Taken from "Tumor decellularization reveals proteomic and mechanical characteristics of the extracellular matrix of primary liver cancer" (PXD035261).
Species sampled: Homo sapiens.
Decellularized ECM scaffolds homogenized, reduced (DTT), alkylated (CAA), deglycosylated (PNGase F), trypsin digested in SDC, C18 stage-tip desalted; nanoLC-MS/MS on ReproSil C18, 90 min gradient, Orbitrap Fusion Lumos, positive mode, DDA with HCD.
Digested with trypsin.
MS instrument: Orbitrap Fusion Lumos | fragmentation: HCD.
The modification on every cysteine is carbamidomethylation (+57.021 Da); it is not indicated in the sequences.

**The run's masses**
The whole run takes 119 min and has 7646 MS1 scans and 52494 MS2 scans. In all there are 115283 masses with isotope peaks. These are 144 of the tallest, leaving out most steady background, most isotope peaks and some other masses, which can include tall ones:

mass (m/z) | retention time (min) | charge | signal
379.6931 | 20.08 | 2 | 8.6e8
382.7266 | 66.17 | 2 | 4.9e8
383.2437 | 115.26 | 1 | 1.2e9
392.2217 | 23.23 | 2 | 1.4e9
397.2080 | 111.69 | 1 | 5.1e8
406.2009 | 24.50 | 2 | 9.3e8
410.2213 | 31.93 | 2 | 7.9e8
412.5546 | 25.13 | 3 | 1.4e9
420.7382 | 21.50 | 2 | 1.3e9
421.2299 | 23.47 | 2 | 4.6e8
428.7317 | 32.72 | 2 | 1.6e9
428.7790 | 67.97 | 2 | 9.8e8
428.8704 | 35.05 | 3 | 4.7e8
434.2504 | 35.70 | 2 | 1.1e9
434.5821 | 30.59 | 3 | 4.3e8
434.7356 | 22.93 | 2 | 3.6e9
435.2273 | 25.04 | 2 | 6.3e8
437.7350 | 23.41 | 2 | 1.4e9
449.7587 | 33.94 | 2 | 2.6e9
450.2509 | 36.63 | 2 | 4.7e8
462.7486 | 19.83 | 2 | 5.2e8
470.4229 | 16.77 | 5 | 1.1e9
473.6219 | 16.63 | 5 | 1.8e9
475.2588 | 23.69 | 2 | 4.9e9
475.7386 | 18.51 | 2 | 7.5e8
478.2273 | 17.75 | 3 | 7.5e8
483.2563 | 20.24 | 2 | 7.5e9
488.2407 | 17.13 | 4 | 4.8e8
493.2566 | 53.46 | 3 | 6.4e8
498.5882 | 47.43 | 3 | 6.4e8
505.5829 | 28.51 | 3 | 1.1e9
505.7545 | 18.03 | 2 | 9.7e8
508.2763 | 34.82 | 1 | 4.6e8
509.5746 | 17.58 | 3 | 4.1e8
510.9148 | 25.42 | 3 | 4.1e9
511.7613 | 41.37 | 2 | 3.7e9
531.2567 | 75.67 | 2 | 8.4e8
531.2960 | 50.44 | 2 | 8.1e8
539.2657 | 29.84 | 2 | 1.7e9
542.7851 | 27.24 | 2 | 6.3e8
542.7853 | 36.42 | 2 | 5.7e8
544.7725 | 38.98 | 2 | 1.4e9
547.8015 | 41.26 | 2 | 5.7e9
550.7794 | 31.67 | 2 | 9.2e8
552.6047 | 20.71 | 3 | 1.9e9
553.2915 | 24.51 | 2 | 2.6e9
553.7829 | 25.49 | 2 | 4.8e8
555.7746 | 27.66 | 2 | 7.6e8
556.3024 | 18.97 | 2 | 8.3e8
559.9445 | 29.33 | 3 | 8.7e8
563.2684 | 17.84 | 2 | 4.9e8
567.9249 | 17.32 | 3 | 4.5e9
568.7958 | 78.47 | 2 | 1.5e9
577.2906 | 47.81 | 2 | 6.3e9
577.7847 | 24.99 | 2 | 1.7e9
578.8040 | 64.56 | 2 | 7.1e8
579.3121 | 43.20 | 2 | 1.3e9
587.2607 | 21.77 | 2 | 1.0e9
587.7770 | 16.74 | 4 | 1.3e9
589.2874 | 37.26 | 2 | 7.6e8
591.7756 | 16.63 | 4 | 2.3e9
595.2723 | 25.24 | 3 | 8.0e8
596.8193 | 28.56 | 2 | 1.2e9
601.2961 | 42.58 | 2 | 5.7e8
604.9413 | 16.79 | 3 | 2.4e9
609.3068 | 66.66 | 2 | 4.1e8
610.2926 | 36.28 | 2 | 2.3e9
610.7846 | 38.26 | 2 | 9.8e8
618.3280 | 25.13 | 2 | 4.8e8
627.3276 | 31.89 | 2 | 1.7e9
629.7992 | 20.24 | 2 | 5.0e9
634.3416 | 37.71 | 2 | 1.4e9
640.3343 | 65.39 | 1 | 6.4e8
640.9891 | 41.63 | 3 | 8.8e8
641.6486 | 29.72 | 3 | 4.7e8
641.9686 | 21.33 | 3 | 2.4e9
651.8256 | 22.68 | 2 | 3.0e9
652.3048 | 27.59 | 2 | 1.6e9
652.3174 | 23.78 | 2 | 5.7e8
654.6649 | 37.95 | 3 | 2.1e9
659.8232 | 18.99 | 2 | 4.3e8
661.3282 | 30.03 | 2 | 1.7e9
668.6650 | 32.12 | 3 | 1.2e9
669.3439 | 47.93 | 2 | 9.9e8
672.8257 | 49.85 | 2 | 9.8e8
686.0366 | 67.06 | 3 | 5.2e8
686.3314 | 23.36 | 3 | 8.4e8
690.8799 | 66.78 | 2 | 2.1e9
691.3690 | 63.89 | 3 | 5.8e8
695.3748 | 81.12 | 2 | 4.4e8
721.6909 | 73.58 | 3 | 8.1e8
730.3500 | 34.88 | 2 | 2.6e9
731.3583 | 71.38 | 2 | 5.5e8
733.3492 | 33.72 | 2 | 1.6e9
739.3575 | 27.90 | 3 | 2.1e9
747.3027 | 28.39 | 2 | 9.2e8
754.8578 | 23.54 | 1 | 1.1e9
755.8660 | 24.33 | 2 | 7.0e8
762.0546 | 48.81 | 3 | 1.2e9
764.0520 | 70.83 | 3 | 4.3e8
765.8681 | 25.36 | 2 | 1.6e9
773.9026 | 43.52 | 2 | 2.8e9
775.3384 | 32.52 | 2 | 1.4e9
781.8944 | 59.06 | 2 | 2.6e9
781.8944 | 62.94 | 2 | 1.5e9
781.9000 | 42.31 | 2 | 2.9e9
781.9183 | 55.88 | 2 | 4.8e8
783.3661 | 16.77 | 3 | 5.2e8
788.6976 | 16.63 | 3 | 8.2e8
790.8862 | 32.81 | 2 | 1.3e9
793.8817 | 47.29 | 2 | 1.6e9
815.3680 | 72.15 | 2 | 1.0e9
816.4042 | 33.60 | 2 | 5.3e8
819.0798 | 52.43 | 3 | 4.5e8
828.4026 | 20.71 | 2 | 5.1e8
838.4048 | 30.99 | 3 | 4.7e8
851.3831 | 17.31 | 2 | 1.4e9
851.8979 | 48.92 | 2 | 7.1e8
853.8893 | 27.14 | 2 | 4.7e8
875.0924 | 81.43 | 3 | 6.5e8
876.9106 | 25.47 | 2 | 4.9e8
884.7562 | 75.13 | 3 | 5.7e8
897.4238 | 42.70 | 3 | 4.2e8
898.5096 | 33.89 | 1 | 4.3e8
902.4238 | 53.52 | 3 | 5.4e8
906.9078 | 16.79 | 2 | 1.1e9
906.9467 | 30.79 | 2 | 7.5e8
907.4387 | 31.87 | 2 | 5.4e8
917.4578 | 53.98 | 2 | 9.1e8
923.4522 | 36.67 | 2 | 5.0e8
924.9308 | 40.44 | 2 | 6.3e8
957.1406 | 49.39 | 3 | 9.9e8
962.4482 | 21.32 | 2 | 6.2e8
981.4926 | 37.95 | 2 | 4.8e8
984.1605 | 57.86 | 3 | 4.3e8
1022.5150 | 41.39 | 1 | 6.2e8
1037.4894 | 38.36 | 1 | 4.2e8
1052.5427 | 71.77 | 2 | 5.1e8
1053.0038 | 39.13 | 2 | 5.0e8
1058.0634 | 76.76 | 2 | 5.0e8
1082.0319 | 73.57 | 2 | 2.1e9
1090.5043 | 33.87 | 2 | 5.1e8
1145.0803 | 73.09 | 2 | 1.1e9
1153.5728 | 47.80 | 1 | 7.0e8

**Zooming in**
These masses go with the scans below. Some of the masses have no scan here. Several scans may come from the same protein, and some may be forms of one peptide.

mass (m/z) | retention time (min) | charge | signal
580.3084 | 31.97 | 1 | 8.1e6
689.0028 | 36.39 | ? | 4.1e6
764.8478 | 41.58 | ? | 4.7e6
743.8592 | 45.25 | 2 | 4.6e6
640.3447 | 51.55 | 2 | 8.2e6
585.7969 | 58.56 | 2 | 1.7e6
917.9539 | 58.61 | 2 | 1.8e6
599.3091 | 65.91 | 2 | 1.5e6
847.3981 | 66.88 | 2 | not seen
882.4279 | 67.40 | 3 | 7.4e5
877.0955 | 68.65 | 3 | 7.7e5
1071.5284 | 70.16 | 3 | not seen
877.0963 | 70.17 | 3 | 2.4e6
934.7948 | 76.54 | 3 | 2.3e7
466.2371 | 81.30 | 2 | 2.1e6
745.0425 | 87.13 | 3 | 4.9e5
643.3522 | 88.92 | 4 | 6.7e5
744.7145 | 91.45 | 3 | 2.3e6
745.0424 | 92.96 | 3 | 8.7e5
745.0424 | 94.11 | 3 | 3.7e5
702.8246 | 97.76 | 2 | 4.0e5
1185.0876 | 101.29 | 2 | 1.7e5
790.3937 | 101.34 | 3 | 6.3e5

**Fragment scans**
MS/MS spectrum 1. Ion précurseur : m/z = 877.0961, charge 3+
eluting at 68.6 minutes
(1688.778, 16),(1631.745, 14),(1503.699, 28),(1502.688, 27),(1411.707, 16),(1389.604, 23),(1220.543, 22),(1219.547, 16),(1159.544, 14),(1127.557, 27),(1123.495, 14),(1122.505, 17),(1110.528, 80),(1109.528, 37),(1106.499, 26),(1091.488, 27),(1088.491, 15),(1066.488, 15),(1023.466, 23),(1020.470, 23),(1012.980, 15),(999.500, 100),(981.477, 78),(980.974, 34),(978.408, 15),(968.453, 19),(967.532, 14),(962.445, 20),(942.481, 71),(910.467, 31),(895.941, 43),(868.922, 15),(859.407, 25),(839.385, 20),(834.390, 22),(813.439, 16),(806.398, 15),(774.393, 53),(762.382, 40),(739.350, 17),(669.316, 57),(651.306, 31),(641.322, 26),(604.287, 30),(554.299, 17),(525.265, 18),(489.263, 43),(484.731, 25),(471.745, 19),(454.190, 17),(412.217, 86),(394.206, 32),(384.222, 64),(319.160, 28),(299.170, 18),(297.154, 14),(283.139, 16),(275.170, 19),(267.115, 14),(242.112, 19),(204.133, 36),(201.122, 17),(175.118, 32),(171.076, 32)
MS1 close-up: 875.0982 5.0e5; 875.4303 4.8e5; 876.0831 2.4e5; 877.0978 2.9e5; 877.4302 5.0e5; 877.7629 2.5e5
Peak assignments: 204.133 [y2+] | 319.160 [y3+] | 489.263 [y5+] | 604.287 [y6+] | 774.393 [y8+] | 942.481 [y10+] | 471.745 [y10++] | 999.500 [y11+] | 1127.557 [y12+] | 762.382 [y16++] | 895.941 [y19++] | 980.974 [y21++] | 1109.528 [y24++] | 242.112 [b3+] | 412.217 [b5+] | 525.265 [b6+] | 669.316 [b8+] | 839.385 [b10+] | 1106.499 [b13+] | 1219.547 [b14+] | 1389.604 [b16+] | 1502.688 [b17+] | 981.477 [y11-H2O+] | 1110.528 [y12-NH3+] | 394.206 [b5-H2O+] | 651.306 [b8-H2O+] | 1088.491 [b13-H2O+] | 384.222 [a5+] | 641.322 [a8+] | 171.076 [int. P(ox)G] | 283.139 [int. QGP] | 299.170 [int. GIQ] | 454.190 [int. P(ox)GP(ox)P(ox)G] | 1220.543 [b14+ isotope] | 1503.699 [b17+ isotope]
Plausible peptides:
1. GPSGLP(ox)GSP(ox)GPP(ox)GP(ox)P(ox)GIQGPAGLDGLDGK (65%)
2. something unlisted (35%)

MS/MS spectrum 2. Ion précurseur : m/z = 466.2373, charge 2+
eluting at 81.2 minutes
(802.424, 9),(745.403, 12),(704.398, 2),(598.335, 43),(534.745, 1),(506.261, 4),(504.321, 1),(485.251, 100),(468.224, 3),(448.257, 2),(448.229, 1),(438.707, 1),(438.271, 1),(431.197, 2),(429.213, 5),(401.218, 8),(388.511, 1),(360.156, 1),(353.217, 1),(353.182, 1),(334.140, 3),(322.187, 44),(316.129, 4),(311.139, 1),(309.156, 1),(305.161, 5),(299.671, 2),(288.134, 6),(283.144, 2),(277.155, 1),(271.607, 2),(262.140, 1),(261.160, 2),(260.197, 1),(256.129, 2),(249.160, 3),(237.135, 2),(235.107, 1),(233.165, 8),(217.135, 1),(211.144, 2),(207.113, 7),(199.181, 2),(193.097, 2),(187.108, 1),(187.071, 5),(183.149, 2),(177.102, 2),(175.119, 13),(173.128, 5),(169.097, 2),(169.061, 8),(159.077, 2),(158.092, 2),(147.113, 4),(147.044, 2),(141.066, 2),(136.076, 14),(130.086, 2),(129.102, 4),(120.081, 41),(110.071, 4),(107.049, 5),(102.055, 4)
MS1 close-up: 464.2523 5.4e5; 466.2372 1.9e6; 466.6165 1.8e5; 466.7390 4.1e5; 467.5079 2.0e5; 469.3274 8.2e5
Peak assignments: 175.119 [y1+] | 322.187 [y2+] | 485.251 [y3+] | 598.335 [y4+] | 299.671 [y4++] | 745.403 [y5+] | 802.424 [y6+] | 187.071 [b2+] | 334.140 [b3+] | 158.092 [y1-NH3+] | 305.161 [y2-NH3+] | 468.224 [y3-NH3+] | 169.061 [b2-H2O+] | 316.129 [b3-H2O+] | 429.213 [b4-H2O+] | 102.055 [a1+] | 159.077 [a2+] | 233.165 [int. FL-CO] | 249.160 [int. LY-CO] | 261.160 [int. FL] | 277.155 [int. LY] | 283.144 [int. YF-CO] | 311.139 [int. YF] | 120.081 [Imm-F] | 136.076 [Imm-Y]
Plausible peptides:
1. EGFLYFR (95%)

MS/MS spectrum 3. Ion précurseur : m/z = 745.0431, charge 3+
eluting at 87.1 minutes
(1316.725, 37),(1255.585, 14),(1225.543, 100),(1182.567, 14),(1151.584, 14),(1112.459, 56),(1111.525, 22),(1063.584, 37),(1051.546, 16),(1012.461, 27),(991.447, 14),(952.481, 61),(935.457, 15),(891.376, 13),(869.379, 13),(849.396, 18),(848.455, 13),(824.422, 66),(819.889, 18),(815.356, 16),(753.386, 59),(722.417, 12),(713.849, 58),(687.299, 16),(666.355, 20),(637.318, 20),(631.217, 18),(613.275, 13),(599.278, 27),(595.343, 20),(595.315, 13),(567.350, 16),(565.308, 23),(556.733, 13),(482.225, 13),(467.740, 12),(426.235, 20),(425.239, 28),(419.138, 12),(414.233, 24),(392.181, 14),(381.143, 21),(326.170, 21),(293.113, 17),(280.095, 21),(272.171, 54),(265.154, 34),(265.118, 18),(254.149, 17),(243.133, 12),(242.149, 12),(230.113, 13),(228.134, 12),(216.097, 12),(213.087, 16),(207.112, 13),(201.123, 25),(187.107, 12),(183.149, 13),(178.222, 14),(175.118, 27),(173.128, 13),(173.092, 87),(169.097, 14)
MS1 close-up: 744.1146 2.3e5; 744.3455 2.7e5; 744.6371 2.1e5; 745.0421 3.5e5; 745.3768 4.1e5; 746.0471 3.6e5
Peak assignments: 175.118 [y1+] | 565.308 [y4+] | 666.355 [y5+] | 753.386 [y6+] | 824.422 [y7+] | 952.481 [y8+] | 1051.546 [y9+] | 713.849 [y12++] | 819.889 [y14++] | 595.343 [b6+] | 1182.567 [b11+] | 935.457 [y8-NH3+] | 467.740 [y8-H2O++] | 567.350 [a6+] | 326.170 [int. LPD] | 425.239 [int. PDLV] | 637.318 [int. PDLVPD] | 687.299 [int. PDPN(deam)YV]
Plausible peptides:
1. GLPDLVPDPN(deam)YVQASTYVQR (85%)
2. something unlisted (15%)

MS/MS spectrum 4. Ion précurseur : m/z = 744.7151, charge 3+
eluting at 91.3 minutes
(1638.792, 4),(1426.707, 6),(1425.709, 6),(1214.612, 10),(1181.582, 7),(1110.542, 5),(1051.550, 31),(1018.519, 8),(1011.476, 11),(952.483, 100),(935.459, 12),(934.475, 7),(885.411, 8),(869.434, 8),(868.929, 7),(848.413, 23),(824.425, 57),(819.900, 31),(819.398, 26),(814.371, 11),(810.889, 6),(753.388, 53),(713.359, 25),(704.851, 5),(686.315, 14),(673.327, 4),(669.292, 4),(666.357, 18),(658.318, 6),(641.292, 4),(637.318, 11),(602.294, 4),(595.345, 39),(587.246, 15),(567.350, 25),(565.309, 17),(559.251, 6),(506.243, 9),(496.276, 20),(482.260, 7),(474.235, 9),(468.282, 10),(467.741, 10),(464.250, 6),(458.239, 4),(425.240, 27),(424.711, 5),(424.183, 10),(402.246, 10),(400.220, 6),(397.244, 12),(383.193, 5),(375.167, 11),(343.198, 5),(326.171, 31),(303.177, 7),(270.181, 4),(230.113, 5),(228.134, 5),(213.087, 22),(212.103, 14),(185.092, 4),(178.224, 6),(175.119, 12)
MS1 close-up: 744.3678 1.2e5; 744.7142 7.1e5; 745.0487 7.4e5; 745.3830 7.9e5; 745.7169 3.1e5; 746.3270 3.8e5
Compared with scan 3, the neutral mass is about 0.98 Da lighter. Shared peaks include scan 3's b6+, y1+, y4+, y5+, y6+, y7+, y8+ and y9+. Shifted by that mass, divided by the ion's charge: scan 3's b11+ to 1181.582, y12++ to 713.359, y14++ to 819.398.
Peak assignments: 175.119 [y1+] | 303.177 [y2+] | 402.246 [y3+] | 565.309 [y4+] | 666.357 [y5+] | 753.388 [y6+] | 824.425 [y7+] | 952.483 [y8+] | 1051.550 [y9+] | 1214.612 [y10+] | 1425.709 [y12+] | 713.359 [y12++] | 819.398 [y14++] | 868.929 [y15++] | 383.193 [b4+] | 496.276 [b5+] | 595.345 [b6+] | 1018.519 [b10+] | 1181.582 [b11+] | 934.475 [y8-H2O+] | 935.459 [y8-NH3+] | 467.741 [y8-H2O++] | 704.851 [y12-NH3++] | 810.889 [y14-NH3++] | 468.282 [a5+] | 567.350 [a6+] | 185.092 [int. PD-CO] | 212.103 [int. PN] | 213.087 [int. PD] | 228.134 [int. VQ] | 326.171 [int. LPD] | 375.167 [int. PNY] | 424.183 [int. PDPN] | 425.240 [int. PDLV] | 474.235 [int. PNYV] | 587.246 [int. PDPNY] | 602.294 [int. PNYVQ] | 637.318 [int. PDLVPD] | 673.327 [int. PNYVQA] | 686.315 [int. PDPNYV] | 819.900 [y14++ isotope] | 869.434 [y15++ isotope] | 1426.707 [y12+ isotope]
Plausible peptides:
1. GLPDLVPDPNYVQASTYVQR (99%)

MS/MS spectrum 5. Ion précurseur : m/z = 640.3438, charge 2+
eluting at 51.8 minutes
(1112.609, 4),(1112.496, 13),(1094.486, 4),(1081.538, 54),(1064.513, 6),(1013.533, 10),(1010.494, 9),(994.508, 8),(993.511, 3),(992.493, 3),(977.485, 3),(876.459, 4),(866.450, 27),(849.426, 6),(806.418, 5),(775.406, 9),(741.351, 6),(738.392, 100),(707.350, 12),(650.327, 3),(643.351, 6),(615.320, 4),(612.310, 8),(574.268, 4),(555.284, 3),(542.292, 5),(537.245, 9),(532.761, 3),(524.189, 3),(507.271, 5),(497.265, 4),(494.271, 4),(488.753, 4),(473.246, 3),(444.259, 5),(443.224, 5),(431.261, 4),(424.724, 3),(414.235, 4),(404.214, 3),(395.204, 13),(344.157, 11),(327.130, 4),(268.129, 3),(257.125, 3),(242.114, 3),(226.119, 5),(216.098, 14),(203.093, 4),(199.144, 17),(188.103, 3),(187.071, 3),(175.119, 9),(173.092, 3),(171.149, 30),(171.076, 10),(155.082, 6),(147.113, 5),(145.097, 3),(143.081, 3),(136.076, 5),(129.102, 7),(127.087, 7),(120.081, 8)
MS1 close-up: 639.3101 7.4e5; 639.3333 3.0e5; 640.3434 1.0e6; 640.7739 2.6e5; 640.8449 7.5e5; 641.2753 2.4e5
Peak assignments: 175.119 [y1+] | 395.204 [y3+] | 494.271 [y4+] | 738.392 [y6+] | 866.450 [y7+] | 994.508 [y8+] | 1081.538 [y9+] | 199.144 [b2+] | 414.235 [b4+] | 542.292 [b5+] | 849.426 [y7-NH3+] | 977.485 [y8-NH3+] | 1064.513 [y9-NH3+] | 532.761 [y9-NH3++] | 171.149 [a2+] | 188.103 [int. SQ-CO] | 216.098 [int. SQ] | 226.119 [int. QP] | 257.125 [int. QQ] | 344.157 [int. SQQ] | 443.224 [int. VSQQ] | 120.081 [Imm-F] | 136.076 [Imm-Y]
Plausible peptides:
1. VVSQQPFVGYR (99%)
Probable second peptide in the scan: TASARPVSSVGVVGLGTM(ox)GR (3+, m/z 640.01): 173.092 [b2+] | 537.245 [y5+] | 650.327 [y6+] | 707.350 [y7+] | 806.418 [y8+] | 1013.533 [b11+] | 1112.609 [b12+]

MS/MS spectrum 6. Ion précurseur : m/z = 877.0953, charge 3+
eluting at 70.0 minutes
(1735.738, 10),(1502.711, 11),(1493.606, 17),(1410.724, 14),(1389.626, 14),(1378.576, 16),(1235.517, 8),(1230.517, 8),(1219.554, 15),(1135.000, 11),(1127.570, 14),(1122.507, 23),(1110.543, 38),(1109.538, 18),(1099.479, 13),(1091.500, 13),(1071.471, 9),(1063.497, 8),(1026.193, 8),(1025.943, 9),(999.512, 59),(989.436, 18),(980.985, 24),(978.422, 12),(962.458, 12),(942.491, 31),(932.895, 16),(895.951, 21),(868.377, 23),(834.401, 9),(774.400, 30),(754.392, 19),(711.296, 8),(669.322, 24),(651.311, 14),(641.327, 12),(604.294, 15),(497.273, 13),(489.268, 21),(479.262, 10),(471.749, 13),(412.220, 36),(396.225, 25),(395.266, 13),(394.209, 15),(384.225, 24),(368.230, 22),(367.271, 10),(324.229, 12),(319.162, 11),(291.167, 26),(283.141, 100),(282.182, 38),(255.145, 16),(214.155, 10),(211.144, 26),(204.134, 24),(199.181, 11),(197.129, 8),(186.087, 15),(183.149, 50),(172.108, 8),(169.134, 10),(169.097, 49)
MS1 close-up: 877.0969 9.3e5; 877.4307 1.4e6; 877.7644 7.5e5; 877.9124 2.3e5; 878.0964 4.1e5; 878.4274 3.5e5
Peak assignments: 204.134 [y2+] | 319.162 [y3+] | 489.268 [y5+] | 604.294 [y6+] | 774.400 [y8+] | 942.491 [y10+] | 471.749 [y10++] | 999.512 [y11+] | 1127.570 [y12+] | 1410.724 [y15+] | 754.392 [y16++] | 895.951 [y19++] | 980.985 [y21++] | 1109.538 [y24++] | 412.220 [b5+] | 669.322 [b8+] | 1122.507 [b13+] | 1219.554 [b14+] | 1389.626 [b16+] | 1502.711 [b17+] | 1110.543 [y12-NH3+] | 394.209 [b5-H2O+] | 651.311 [b8-H2O+] | 384.225 [a5+] | 641.327 [a8+] | 169.097 [int. PA] | 186.087 [int. QG] | 283.141 [int. QGP] | 396.225 [int. IQGP]
Plausible peptides:
1. GPSGLP(ox)GSP(ox)GP(ox)P(ox)GPP(ox)GIQGPAGLDGLDGK (70%)
2. something unlisted (30%)

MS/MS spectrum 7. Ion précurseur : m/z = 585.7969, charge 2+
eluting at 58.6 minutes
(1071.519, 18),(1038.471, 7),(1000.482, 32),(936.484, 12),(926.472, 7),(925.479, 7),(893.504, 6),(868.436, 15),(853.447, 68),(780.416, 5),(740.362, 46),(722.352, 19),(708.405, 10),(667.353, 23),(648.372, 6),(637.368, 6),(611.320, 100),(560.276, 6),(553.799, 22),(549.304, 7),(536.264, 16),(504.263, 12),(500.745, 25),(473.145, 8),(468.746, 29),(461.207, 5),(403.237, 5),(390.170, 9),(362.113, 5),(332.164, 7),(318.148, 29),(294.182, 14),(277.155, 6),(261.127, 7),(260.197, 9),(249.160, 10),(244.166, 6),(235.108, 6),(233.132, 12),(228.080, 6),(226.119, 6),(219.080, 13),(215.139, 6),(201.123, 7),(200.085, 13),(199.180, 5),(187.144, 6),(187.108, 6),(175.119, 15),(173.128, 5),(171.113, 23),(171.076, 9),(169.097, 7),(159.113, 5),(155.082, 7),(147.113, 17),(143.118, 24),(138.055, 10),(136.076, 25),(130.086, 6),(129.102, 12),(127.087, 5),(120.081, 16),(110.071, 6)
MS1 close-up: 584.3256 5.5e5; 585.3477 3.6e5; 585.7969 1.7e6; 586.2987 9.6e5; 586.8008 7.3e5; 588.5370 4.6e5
Peak assignments: 147.113 [y1+] | 294.182 [y2+] | 611.320 [y5+] | 740.362 [y6+] | 853.447 [y7+] | 1000.482 [y8+] | 500.745 [y8++] | 1071.519 [y9+] | 536.264 [y9++] | 171.113 [b2+] | 318.148 [b3+] | 560.276 [b5+] | 129.102 [y1-H2O+] | 130.086 [y1-NH3+] | 277.155 [y2-NH3+] | 722.352 [y6-H2O+] | 936.484 [y8-CH4SO+] | 468.746 [y8-CH4SO++] | 504.263 [y9-CH4SO++] | 143.118 [a2+] | 553.799 [parent-CH4SO++] | 127.087 [int. PG-CO] | 155.082 [int. PG] | 219.080 [int. AM(ox)] | 233.132 [int. M(ox)I-CO] | 261.127 [int. M(ox)I] | 332.164 [int. AM(ox)I] | 390.170 [int. M(ox)IE] | 461.207 [int. AM(ox)IE] | 120.081 [Imm-F] | 136.076 [Imm-Y]
Plausible peptides:
1. VAM(ox)IEPGYFK (99%)

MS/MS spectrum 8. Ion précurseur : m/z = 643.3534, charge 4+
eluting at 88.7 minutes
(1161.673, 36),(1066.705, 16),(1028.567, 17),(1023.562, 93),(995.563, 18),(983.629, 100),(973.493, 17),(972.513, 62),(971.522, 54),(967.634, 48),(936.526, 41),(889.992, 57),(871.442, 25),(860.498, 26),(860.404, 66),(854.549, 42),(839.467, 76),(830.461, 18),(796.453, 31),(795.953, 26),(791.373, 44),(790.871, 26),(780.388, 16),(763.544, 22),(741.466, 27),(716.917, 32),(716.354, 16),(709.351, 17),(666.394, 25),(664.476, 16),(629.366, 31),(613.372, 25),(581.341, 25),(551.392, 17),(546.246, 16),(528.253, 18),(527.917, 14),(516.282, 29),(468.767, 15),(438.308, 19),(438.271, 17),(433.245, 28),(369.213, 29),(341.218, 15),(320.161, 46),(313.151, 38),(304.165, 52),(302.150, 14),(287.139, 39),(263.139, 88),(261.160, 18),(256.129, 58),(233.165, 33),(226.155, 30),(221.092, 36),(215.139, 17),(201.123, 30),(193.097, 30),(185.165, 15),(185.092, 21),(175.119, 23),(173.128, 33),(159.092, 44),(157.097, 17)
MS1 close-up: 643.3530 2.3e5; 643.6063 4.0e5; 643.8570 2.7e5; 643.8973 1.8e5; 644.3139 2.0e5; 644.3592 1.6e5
Peak assignments: 175.119 [y1+] | 304.165 [y2+] | 839.467 [y7+] | 936.526 [y8+] | 468.767 [y8++] | 1161.673 [y10+] | 581.341 [y10++] | 666.394 [y12++] | 716.917 [y13++] | 795.953 [y15++] | 889.992 [y17++] | 971.522 [y18++] | 185.092 [b2+] | 256.129 [b3+] | 369.213 [b4+] | 516.282 [b5+] | 629.366 [b6+] | 830.461 [y16-H2O++] | 157.097 [a2+] | 341.218 [a4+] | 796.453 [y15++ isotope]
Plausible peptides:
1. SPALFIYTSGTTGLPKPAILTHER (99%)

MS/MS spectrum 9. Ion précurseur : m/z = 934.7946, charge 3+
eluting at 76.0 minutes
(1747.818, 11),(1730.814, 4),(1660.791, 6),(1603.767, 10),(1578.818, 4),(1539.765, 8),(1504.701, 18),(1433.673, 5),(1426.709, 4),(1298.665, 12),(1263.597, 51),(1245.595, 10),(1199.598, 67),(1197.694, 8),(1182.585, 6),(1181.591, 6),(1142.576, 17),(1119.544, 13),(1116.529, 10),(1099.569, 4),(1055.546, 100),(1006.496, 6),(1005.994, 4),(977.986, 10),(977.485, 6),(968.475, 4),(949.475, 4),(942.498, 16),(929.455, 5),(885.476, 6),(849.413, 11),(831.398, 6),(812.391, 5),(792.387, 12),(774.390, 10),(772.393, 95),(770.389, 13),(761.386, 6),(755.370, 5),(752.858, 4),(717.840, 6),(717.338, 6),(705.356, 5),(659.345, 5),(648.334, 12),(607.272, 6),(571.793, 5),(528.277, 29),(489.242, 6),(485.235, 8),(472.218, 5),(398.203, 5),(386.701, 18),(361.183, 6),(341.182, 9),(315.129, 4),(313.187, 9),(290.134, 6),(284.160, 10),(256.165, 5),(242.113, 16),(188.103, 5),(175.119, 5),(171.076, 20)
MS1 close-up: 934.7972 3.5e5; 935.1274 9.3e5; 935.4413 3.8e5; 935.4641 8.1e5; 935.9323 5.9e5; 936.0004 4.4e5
Peak assignments: 175.119 [y1+] | 361.183 [y3+] | 489.242 [y4+] | 659.345 [y6+] | 772.393 [y7+] | 386.701 [y7++] | 885.476 [y8+] | 942.498 [y9+] | 1055.546 [y10+] | 528.277 [y10++] | 1142.576 [y11+] | 571.793 [y11++] | 1199.598 [y12+] | 1298.665 [y13+] | 1539.765 [y16+] | 770.389 [y16++] | 977.485 [y20++] | 1005.994 [y21++] | 315.129 [b4+] | 792.387 [b9+] | 849.413 [b10+] | 1116.529 [b13+] | 1263.597 [b14+] | 1433.673 [b16+] | 1504.701 [b17+] | 1603.767 [b18+] | 1660.791 [b19+] | 1747.818 [b20+] | 472.218 [y4-NH3+] | 755.370 [y7-NH3+] | 1181.591 [y12-H2O+] | 705.356 [y15-NH3++] | 761.386 [y16-H2O++] | 968.475 [y20-H2O++] | 831.398 [b10-H2O+] | 1245.595 [b14-H2O+] | 171.076 [int. P(ox)G] | 242.113 [int. P(ox)GA] | 284.160 [int. P(ox)GL] | 341.182 [int. P(ox)GAV] | 398.203 [int. P(ox)GAVG] | 485.235 [int. P(ox)GAVGS] | 977.986 [y20++ isotope] | 1006.496 [y21++ isotope] | 1182.585 [y12-H2O+ isotope]
Plausible peptides:
1. GSP(ox)GPP(ox)GPIGPP(ox)GFP(ox)GAVGSP(ox)GLP(ox)GLQGER (55%)
2. something unlisted (45%)

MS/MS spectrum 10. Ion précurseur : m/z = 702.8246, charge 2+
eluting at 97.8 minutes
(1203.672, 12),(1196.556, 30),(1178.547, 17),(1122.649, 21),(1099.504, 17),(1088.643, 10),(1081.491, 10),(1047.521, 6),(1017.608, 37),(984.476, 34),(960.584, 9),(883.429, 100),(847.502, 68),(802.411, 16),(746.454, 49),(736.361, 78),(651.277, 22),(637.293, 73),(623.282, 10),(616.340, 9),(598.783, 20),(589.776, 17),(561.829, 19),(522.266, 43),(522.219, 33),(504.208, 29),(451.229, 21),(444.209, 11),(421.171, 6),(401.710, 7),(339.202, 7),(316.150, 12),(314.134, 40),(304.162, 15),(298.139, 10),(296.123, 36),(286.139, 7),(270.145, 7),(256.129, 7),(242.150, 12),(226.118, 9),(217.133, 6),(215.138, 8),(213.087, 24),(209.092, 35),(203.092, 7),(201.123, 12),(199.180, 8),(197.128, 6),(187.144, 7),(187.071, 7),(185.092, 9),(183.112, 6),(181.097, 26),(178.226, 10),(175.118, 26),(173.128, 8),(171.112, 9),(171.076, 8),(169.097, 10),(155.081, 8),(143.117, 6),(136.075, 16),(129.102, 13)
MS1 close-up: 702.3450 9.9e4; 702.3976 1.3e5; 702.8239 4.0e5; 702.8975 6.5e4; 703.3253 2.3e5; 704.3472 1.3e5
Peak assignments: 175.118 [y1+] | 304.162 [y2+] | 451.229 [y3+] | 522.266 [y4+] | 637.293 [y5+] | 736.361 [y6+] | 883.429 [y7+] | 984.476 [y8+] | 1099.504 [y9+] | 1196.556 [y10+] | 598.783 [y10++] | 209.092 [b2+] | 421.171 [b4+] | 522.219 [b5+] | 1081.491 [y9-H2O+] | 1178.547 [y10-H2O+] | 589.776 [y10-H2O++] | 504.208 [b5-H2O+] | 651.277 [b6-H2O+] | 181.097 [a2+] | 185.092 [int. PD-CO] | 187.071 [int. DA] | 213.087 [int. PD] | 286.139 [int. VDA] | 296.123 [int. PDT-H2O] | 314.134 [int. PDT]
Plausible peptides:
1. (pyro)-QPPDTFVDAFER (99%)

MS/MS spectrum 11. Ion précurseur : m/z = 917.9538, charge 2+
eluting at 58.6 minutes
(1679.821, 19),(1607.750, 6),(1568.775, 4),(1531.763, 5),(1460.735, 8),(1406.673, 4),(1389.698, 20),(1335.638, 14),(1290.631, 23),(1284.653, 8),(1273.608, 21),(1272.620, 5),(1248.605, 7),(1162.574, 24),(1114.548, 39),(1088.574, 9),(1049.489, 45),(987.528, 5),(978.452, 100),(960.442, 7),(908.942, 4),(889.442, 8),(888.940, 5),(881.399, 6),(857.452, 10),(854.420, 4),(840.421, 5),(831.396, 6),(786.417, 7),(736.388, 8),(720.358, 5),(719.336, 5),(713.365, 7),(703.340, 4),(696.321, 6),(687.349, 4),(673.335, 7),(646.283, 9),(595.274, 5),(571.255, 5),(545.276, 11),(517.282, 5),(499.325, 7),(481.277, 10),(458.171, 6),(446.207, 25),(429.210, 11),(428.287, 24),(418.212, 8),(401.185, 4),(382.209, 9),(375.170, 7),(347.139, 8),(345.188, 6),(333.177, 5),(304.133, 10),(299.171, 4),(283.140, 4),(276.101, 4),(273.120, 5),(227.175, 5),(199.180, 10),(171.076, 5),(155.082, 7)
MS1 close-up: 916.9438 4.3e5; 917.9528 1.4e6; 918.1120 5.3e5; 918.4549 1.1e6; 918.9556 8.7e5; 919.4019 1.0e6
Peak assignments: 333.177 [y3+] | 595.274 [y5+] | 696.321 [y6+] | 881.399 [y8+] | 978.452 [y9+] | 1049.489 [y10+] | 1162.574 [y11+] | 1290.631 [y12+] | 1389.698 [y13+] | 1460.735 [y14+] | 1531.763 [y15+] | 304.133 [b3+] | 375.170 [b4+] | 446.207 [b5+] | 545.276 [b6+] | 673.335 [b7+] | 786.417 [b8+] | 857.452 [b9+] | 960.442 [y9-H2O+] | 1272.620 [y12-H2O+] | 1273.608 [y12-NH3+] | 831.396 [y16-NH3++] | 382.209 [b5-CH4SO+] | 481.277 [b6-CH4SO+] | 840.421 [b9-NH3+] | 418.212 [a5+] | 517.282 [a6+] | 908.942 [parent-H2O++] | 155.082 [int. PG] | 276.101 [int. GM(ox)A] | 283.140 [int. PGQ] | 299.171 [int. AVQ] | 347.139 [int. GM(ox)AA] | 646.283 [int. PGQTFD]
Plausible peptides:
1. VGM(ox)AAVQLAPGQTFDGEK (99%)
Probable second peptide in the scan: IISNASCTTNCLAPLAK (2+, m/z 917.46): 227.175 [b2+] | 428.287 [y4+] | 499.325 [y5+] | 987.528 [y9+] | 1088.574 [y10+] | 1248.605 [y11+] | 1335.638 [y12+] | 1406.673 [y13+] | 1607.750 [y15+]

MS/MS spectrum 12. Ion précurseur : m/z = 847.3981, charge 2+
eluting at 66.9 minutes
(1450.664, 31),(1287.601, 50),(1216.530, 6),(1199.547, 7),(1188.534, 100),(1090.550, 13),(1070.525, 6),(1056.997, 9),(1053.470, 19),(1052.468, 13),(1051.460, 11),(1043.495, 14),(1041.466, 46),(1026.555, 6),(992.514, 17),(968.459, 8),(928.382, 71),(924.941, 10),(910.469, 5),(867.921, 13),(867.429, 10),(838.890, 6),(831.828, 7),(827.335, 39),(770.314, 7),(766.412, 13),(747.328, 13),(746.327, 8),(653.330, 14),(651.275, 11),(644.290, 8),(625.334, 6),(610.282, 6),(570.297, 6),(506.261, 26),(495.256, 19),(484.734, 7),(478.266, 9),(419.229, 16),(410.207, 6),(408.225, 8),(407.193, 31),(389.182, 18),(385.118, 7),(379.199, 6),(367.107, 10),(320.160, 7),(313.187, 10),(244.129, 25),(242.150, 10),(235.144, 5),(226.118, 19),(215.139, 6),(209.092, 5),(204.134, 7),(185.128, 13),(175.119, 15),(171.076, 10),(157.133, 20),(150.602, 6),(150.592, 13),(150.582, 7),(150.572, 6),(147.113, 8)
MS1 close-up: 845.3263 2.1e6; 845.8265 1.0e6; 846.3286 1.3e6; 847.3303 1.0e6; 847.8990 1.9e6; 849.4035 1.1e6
Peak assignments: 147.113 [y1+] | 204.134 [y2+] | 408.225 [y4+] | 495.256 [y5+] | 610.282 [y6+] | 770.314 [y7+] | 827.335 [y8+] | 928.382 [y9+] | 1041.466 [y10+] | 1188.534 [y11+] | 1287.601 [y12+] | 1450.664 [y13+] | 244.129 [b2+] | 407.193 [b3+] | 506.261 [b4+] | 653.330 [b5+] | 766.412 [b6+] | 1199.547 [b10+] | 226.118 [b2-H2O+] | 389.182 [b3-H2O+] | 379.199 [a3+] | 478.266 [a4+] | 625.334 [a5+] | 838.890 [parent-NH3++] | 215.139 [int. IT] | 410.207 [int. YVF] | 419.229 [int. FITG]
Plausible peptides:
1. DKYVFITGCDSGFGK (99%)

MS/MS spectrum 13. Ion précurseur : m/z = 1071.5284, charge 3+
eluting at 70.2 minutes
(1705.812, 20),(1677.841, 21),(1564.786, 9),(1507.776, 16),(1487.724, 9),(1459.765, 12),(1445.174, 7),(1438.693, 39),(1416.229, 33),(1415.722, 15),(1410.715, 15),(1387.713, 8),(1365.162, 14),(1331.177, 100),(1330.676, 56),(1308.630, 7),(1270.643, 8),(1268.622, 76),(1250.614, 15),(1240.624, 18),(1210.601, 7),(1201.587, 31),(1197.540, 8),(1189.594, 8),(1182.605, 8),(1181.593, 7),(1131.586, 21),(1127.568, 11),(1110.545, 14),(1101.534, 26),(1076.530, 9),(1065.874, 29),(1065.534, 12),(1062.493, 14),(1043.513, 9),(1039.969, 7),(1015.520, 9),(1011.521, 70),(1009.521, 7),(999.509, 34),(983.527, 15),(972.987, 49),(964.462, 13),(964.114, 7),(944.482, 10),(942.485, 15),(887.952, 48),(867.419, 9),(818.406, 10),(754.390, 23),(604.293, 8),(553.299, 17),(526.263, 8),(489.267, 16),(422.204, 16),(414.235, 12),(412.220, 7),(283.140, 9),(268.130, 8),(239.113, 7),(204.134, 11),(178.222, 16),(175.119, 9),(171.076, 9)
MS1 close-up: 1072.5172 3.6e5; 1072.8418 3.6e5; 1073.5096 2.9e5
Peak assignments: 204.134 [y2+] | 489.267 [y5+] | 604.293 [y6+] | 942.485 [y10+] | 999.509 [y11+] | 1127.568 [y12+] | 1410.715 [y15+] | 1507.776 [y16+] | 1564.786 [y17+] | 1677.841 [y18+] | 887.952 [y19++] | 972.987 [y21++] | 1101.534 [y24++] | 754.390 [b8+] | 1011.521 [b11+] | 1181.593 [b13+] | 1268.622 [b14+] | 1438.693 [b16+] | 1705.812 [b19+] | 1043.513 [b23++] | 414.235 [y4-H2O+] | 1110.545 [y12-NH3+] | 1250.614 [b14-H2O+] | 983.527 [a11+] | 1240.624 [a14+] | 1065.534 [parent-H2O+++] | 171.076 [int. P(ox)G] | 268.130 [int. P(ox)GP] | 283.140 [int. QGP] | 412.220 [int. P(ox)GIQ] | 1065.874 [parent-H2O+++ isotope] | 1182.605 [b13+ isotope]
Plausible peptides:
1. GSEGIRGPSGLP(ox)GSP(ox)GPP(ox)GPP(ox)GIQGPAGLDGLDGK (40%)
2. something unlisted (60%)

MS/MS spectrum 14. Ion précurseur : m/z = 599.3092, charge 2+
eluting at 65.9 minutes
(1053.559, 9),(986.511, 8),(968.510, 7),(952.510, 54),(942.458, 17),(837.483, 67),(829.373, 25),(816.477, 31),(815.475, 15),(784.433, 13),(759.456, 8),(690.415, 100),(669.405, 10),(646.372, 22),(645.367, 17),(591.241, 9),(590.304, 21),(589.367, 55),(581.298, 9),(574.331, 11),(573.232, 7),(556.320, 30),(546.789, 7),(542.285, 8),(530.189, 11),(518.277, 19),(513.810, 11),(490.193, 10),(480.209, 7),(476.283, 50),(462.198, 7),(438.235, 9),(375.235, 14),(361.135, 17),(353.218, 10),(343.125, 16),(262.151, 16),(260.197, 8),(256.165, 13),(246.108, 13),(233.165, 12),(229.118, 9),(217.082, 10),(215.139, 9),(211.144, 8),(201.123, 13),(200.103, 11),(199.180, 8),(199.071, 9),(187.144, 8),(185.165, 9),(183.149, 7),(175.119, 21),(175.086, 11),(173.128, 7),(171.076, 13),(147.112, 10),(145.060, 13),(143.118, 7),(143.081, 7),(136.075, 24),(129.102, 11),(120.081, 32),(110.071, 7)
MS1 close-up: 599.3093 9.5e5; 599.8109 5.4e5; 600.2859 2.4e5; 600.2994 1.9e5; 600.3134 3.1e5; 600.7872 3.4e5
Peak assignments: 175.119 [y1+] | 262.151 [y2+] | 375.235 [y3+] | 476.283 [y4+] | 589.367 [y5+] | 690.415 [y6+] | 837.483 [y7+] | 952.510 [y8+] | 1053.559 [y9+] | 145.060 [b2+] | 246.108 [b3+] | 361.135 [b4+] | 518.277 [y9-H2O++] | 546.789 [y10-H2O++] | 343.125 [b4-H2O+] | 490.193 [b5-H2O+] | 591.241 [b6-H2O+] | 590.304 [parent-H2O++] | 173.128 [int. IS-CO] | 187.144 [int. TL-CO] | 199.071 [int. TD-H2O] | 201.123 [int. IS] | 215.139 [int. TL] | 217.082 [int. TD] | 120.081 [Imm-F]
Plausible peptides:
1. SGTDFTLTISR (99%)

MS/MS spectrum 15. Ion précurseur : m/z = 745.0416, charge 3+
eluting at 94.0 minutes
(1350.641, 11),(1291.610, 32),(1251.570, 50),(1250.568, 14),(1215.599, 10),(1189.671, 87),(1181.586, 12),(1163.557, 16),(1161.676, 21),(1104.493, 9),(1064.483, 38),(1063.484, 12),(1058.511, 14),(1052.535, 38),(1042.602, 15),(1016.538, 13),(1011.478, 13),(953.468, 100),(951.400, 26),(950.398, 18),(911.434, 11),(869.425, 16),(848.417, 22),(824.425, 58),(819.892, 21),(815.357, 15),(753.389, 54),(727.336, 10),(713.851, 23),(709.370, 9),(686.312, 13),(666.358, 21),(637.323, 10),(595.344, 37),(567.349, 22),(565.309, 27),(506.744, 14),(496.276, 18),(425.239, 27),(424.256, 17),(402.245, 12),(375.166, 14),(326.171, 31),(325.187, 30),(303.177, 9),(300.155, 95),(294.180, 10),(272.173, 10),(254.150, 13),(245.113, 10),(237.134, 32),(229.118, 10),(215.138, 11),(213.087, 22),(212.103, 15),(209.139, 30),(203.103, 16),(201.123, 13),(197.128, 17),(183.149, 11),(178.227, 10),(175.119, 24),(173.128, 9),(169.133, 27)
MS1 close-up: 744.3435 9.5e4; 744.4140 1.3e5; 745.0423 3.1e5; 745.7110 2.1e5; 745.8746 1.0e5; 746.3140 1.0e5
The same precursor as scan 3, but 7 min later. A modification may sit on another residue here, which would move the fragments between the two sites. Shared peaks include scan 3's b6+, y1+, y4+, y5+, y6+, y7+, y12++ and y14++.
Peak assignments: 175.119 [y1+] | 303.177 [y2+] | 402.245 [y3+] | 565.309 [y4+] | 666.358 [y5+] | 753.389 [y6+] | 824.425 [y7+] | 953.468 [y8+] | 1052.535 [y9+] | 1215.599 [y10+] | 713.851 [y12++] | 819.892 [y14++] | 869.425 [y15++] | 496.276 [b5+] | 595.344 [b6+] | 1181.586 [b11+] | 567.349 [a6+] | 300.155 [int. VQ(deam)A] | 326.171 [int. LPD] | 375.166 [int. PNY] | 425.239 [int. PDLV] | 637.323 [int. PDLVPD] | 686.312 [int. PDPNYV]
Plausible peptides:
1. GLPDLVPDPNYVQ(deam)ASTYVQR (99%)

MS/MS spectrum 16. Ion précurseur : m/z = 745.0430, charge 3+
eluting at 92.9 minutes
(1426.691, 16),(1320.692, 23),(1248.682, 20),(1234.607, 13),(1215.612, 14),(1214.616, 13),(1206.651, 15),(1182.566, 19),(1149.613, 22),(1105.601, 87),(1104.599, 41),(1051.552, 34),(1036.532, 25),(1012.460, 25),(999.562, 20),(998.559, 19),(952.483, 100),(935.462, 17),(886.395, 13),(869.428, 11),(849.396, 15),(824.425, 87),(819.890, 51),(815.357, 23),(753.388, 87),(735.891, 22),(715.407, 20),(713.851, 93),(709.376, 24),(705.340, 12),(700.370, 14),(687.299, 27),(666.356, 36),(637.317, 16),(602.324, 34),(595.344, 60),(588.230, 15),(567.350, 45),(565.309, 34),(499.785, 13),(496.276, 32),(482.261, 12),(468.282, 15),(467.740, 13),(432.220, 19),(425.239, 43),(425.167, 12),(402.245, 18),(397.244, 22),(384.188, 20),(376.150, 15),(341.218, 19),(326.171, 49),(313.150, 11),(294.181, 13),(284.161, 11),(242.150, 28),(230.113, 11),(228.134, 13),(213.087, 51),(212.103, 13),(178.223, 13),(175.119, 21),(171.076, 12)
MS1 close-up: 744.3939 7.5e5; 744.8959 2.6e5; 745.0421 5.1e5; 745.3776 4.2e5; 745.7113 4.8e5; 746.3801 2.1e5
The same precursor as scan 3, but 6 min later. Recurring here: that scan's y4+, y5+, y6+, y7+, y8+, y9+, y12++ and y14++.
Peak assignments: 175.119 [y1+] | 402.245 [y3+] | 565.309 [y4+] | 666.356 [y5+] | 753.388 [y6+] | 824.425 [y7+] | 952.483 [y8+] | 1051.552 [y9+] | 1214.616 [y10+] | 1426.691 [y12+] | 713.851 [y12++] | 819.890 [y14++] | 869.428 [y15++] | 496.276 [b5+] | 595.344 [b6+] | 1182.566 [b11+] | 935.462 [y8-NH3+] | 467.740 [y8-H2O++] | 705.340 [y12-NH3++] | 468.282 [a5+] | 567.350 [a6+] | 213.087 [int. PD] | 228.134 [int. VQ] | 326.171 [int. LPD] | 376.150 [int. PN(deam)Y] | 425.167 [int. PDPN(deam)] | 425.239 [int. PDLV] | 588.230 [int. PDPN(deam)Y] | 637.317 [int. PDLVPD] | 687.299 [int. PDPN(deam)YV] | 1215.612 [y10+ isotope]
Plausible peptides:
1. GLPDLVPDPN(deam)YVQASTYVQR (95%)

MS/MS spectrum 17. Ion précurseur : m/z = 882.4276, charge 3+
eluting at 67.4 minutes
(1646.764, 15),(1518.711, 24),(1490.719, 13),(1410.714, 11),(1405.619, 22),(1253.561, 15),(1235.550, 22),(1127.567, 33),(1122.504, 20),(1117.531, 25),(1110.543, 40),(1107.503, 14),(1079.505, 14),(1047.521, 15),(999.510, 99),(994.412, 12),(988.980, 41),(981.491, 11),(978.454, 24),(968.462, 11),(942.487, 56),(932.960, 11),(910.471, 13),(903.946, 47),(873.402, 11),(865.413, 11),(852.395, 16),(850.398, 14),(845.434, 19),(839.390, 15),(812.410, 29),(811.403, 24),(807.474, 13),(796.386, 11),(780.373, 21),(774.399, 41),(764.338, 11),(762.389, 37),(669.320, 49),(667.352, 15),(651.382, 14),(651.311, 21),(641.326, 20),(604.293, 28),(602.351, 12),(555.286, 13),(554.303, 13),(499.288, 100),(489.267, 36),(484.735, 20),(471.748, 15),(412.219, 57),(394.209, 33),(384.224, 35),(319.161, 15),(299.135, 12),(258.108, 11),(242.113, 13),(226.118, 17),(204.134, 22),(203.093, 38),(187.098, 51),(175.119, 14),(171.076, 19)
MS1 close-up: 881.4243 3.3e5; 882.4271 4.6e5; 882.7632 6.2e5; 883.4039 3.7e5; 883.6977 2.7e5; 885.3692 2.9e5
Peak assignments: 204.134 [y2+] | 319.161 [y3+] | 489.267 [y5+] | 604.293 [y6+] | 774.399 [y8+] | 845.434 [y9+] | 942.487 [y10+] | 471.748 [y10++] | 999.510 [y11+] | 1127.567 [y12+] | 1410.714 [y15+] | 762.389 [y16++] | 903.946 [y19++] | 988.980 [y21++] | 1117.531 [y24++] | 242.113 [b3+] | 299.135 [b4+] | 412.219 [b5+] | 669.320 [b8+] | 839.390 [b10+] | 1122.504 [b13+] | 1235.550 [b14+] | 1405.619 [b16+] | 1518.711 [b17+] | 1646.764 [b18+] | 981.491 [y11-H2O+] | 1110.543 [y12-NH3+] | 555.286 [y12-H2O++] | 394.209 [b5-H2O+] | 651.311 [b8-H2O+] | 384.224 [a5+] | 641.326 [a8+] | 1490.719 [a17+] | 171.076 [int. P(ox)G] | 226.118 [int. GPA] | 258.108 [int. P(ox)GS]
Plausible peptides:
1. GPSGLP(ox)GSP(ox)GP(ox)P(ox)GP(ox)P(ox)GIQGPAGLDGLDGK (70%)
2. something unlisted (30%)

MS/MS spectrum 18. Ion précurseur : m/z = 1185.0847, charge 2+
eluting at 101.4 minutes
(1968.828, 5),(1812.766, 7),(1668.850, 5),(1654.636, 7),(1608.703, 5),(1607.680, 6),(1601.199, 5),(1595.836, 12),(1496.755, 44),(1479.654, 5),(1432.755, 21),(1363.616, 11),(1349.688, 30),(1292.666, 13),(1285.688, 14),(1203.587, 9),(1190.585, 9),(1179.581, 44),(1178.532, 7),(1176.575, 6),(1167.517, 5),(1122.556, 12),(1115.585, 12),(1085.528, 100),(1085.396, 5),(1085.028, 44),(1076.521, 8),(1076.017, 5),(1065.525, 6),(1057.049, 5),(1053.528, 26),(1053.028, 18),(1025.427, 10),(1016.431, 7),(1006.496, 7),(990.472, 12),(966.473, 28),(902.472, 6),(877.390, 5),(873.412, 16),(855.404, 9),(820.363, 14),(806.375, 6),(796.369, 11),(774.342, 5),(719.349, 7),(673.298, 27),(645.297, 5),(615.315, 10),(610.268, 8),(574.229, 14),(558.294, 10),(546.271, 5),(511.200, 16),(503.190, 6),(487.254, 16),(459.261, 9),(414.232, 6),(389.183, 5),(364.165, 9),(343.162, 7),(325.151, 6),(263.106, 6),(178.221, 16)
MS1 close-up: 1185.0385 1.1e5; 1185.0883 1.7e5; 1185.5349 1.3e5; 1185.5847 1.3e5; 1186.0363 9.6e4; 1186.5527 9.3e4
Peak assignments: 364.165 [y3+] | 511.200 [y4+] | 610.268 [y5+] | 796.369 [y7+] | 966.473 [y9+] | 1122.556 [y11+] | 1179.581 [y12+] | 1292.666 [y13+] | 1349.688 [y14+] | 1496.755 [y15+] | 1595.836 [y16+] | 1085.028 [y22++] | 774.342 [b8+] | 873.412 [b9+] | 1190.585 [b12+] | 546.271 [y5-CH4SO+] | 902.472 [y9-CH4SO+] | 1115.585 [y12-CH4SO+] | 1285.688 [y14-CH4SO+] | 1432.755 [y15-CH4SO+] | 1053.028 [y22-CH4SO++] | 1076.017 [y22-H2O++] | 1076.521 [y22-NH3++] | 855.404 [b9-H2O+] | 1176.575 [parent-NH3++] | 343.162 [int. TPGS] | 503.190 [int. PGSTC] | 574.229 [int. PGSTCA] | 1053.528 [y22-CH4SO++ isotope] | 1085.528 [y22++ isotope]
Plausible peptides:
1. VTPGSTCAVFGLGGVGLSVVM(ox)GCK (99%)

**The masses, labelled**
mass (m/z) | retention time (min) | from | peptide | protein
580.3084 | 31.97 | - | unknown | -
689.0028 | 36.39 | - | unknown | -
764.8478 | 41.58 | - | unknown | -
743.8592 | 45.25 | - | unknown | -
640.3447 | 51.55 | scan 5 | VVSQQPFVGYR | SLC27A5
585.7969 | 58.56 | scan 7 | VAM(ox)IEPGYFK | RDH16
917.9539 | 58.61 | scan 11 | VGM(ox)AAVQLAPGQTFDGEK | SLC27A5
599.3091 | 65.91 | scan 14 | SGTDFTLTISR | IGKV3D-20 (or a close relative)
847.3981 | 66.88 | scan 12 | DKYVFITGCDSGFGK | RDH16
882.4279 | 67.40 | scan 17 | GPSGLP(ox)GSP(ox)GP(ox)P(ox)GP(ox)P(ox)GIQGPAGLDGLDGK (uncertain) | COL16A1, if the peptide is right
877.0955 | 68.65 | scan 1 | GPSGLP(ox)GSP(ox)GPP(ox)GP(ox)P(ox)GIQGPAGLDGLDGK (uncertain) | COL16A1, if the peptide is right
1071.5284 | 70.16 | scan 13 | GSEGIRGPSGLP(ox)GSP(ox)GPP(ox)GPP(ox)GIQGPAGLDGLDGK (only a guess) | COL16A1, if the peptide is right
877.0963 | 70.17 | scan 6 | GPSGLP(ox)GSP(ox)GP(ox)P(ox)GPP(ox)GIQGPAGLDGLDGK (uncertain) | COL16A1, if the peptide is right
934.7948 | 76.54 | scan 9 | GSP(ox)GPP(ox)GPIGPP(ox)GFP(ox)GAVGSP(ox)GLP(ox)GLQGER (uncertain) | COL16A1, if the peptide is right
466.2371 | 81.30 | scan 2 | EGFLYFR | SLC27A5
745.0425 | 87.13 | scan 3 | GLPDLVPDPN(deam)YVQASTYVQR | LOXL1
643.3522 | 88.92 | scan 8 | SPALFIYTSGTTGLPKPAILTHER | SLC27A5
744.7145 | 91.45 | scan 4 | GLPDLVPDPNYVQASTYVQR | LOXL1
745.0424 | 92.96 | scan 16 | GLPDLVPDPN(deam)YVQASTYVQR | LOXL1
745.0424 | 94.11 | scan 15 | GLPDLVPDPNYVQ(deam)ASTYVQR | LOXL1
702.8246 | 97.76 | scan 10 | (pyro)-QPPDTFVDAFER | SLC27A5
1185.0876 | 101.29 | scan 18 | VTPGSTCAVFGLGGVGLSVVM(ox)GCK | ADH1C (or a close relative)
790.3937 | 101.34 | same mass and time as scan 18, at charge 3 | VTPGSTCAVFGLGGVGLSVVM(ox)GCK | ADH1C (or a close relative)

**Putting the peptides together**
- Scans 2, 5, 8, 10 and 11: 5 peptides of Long-chain fatty acid transport protein 5 (SLC27A5, Q9Y2P5). These scans cover residues 111-122, 288-311, 499-509, 542-548 and 594-611 of its 690 residues.
- Scans 7 and 12: 2 peptides of Retinol dehydrogenase 16 (RDH16, O75452). These scans cover residues 29-43 and 201-210 of its 317 residues.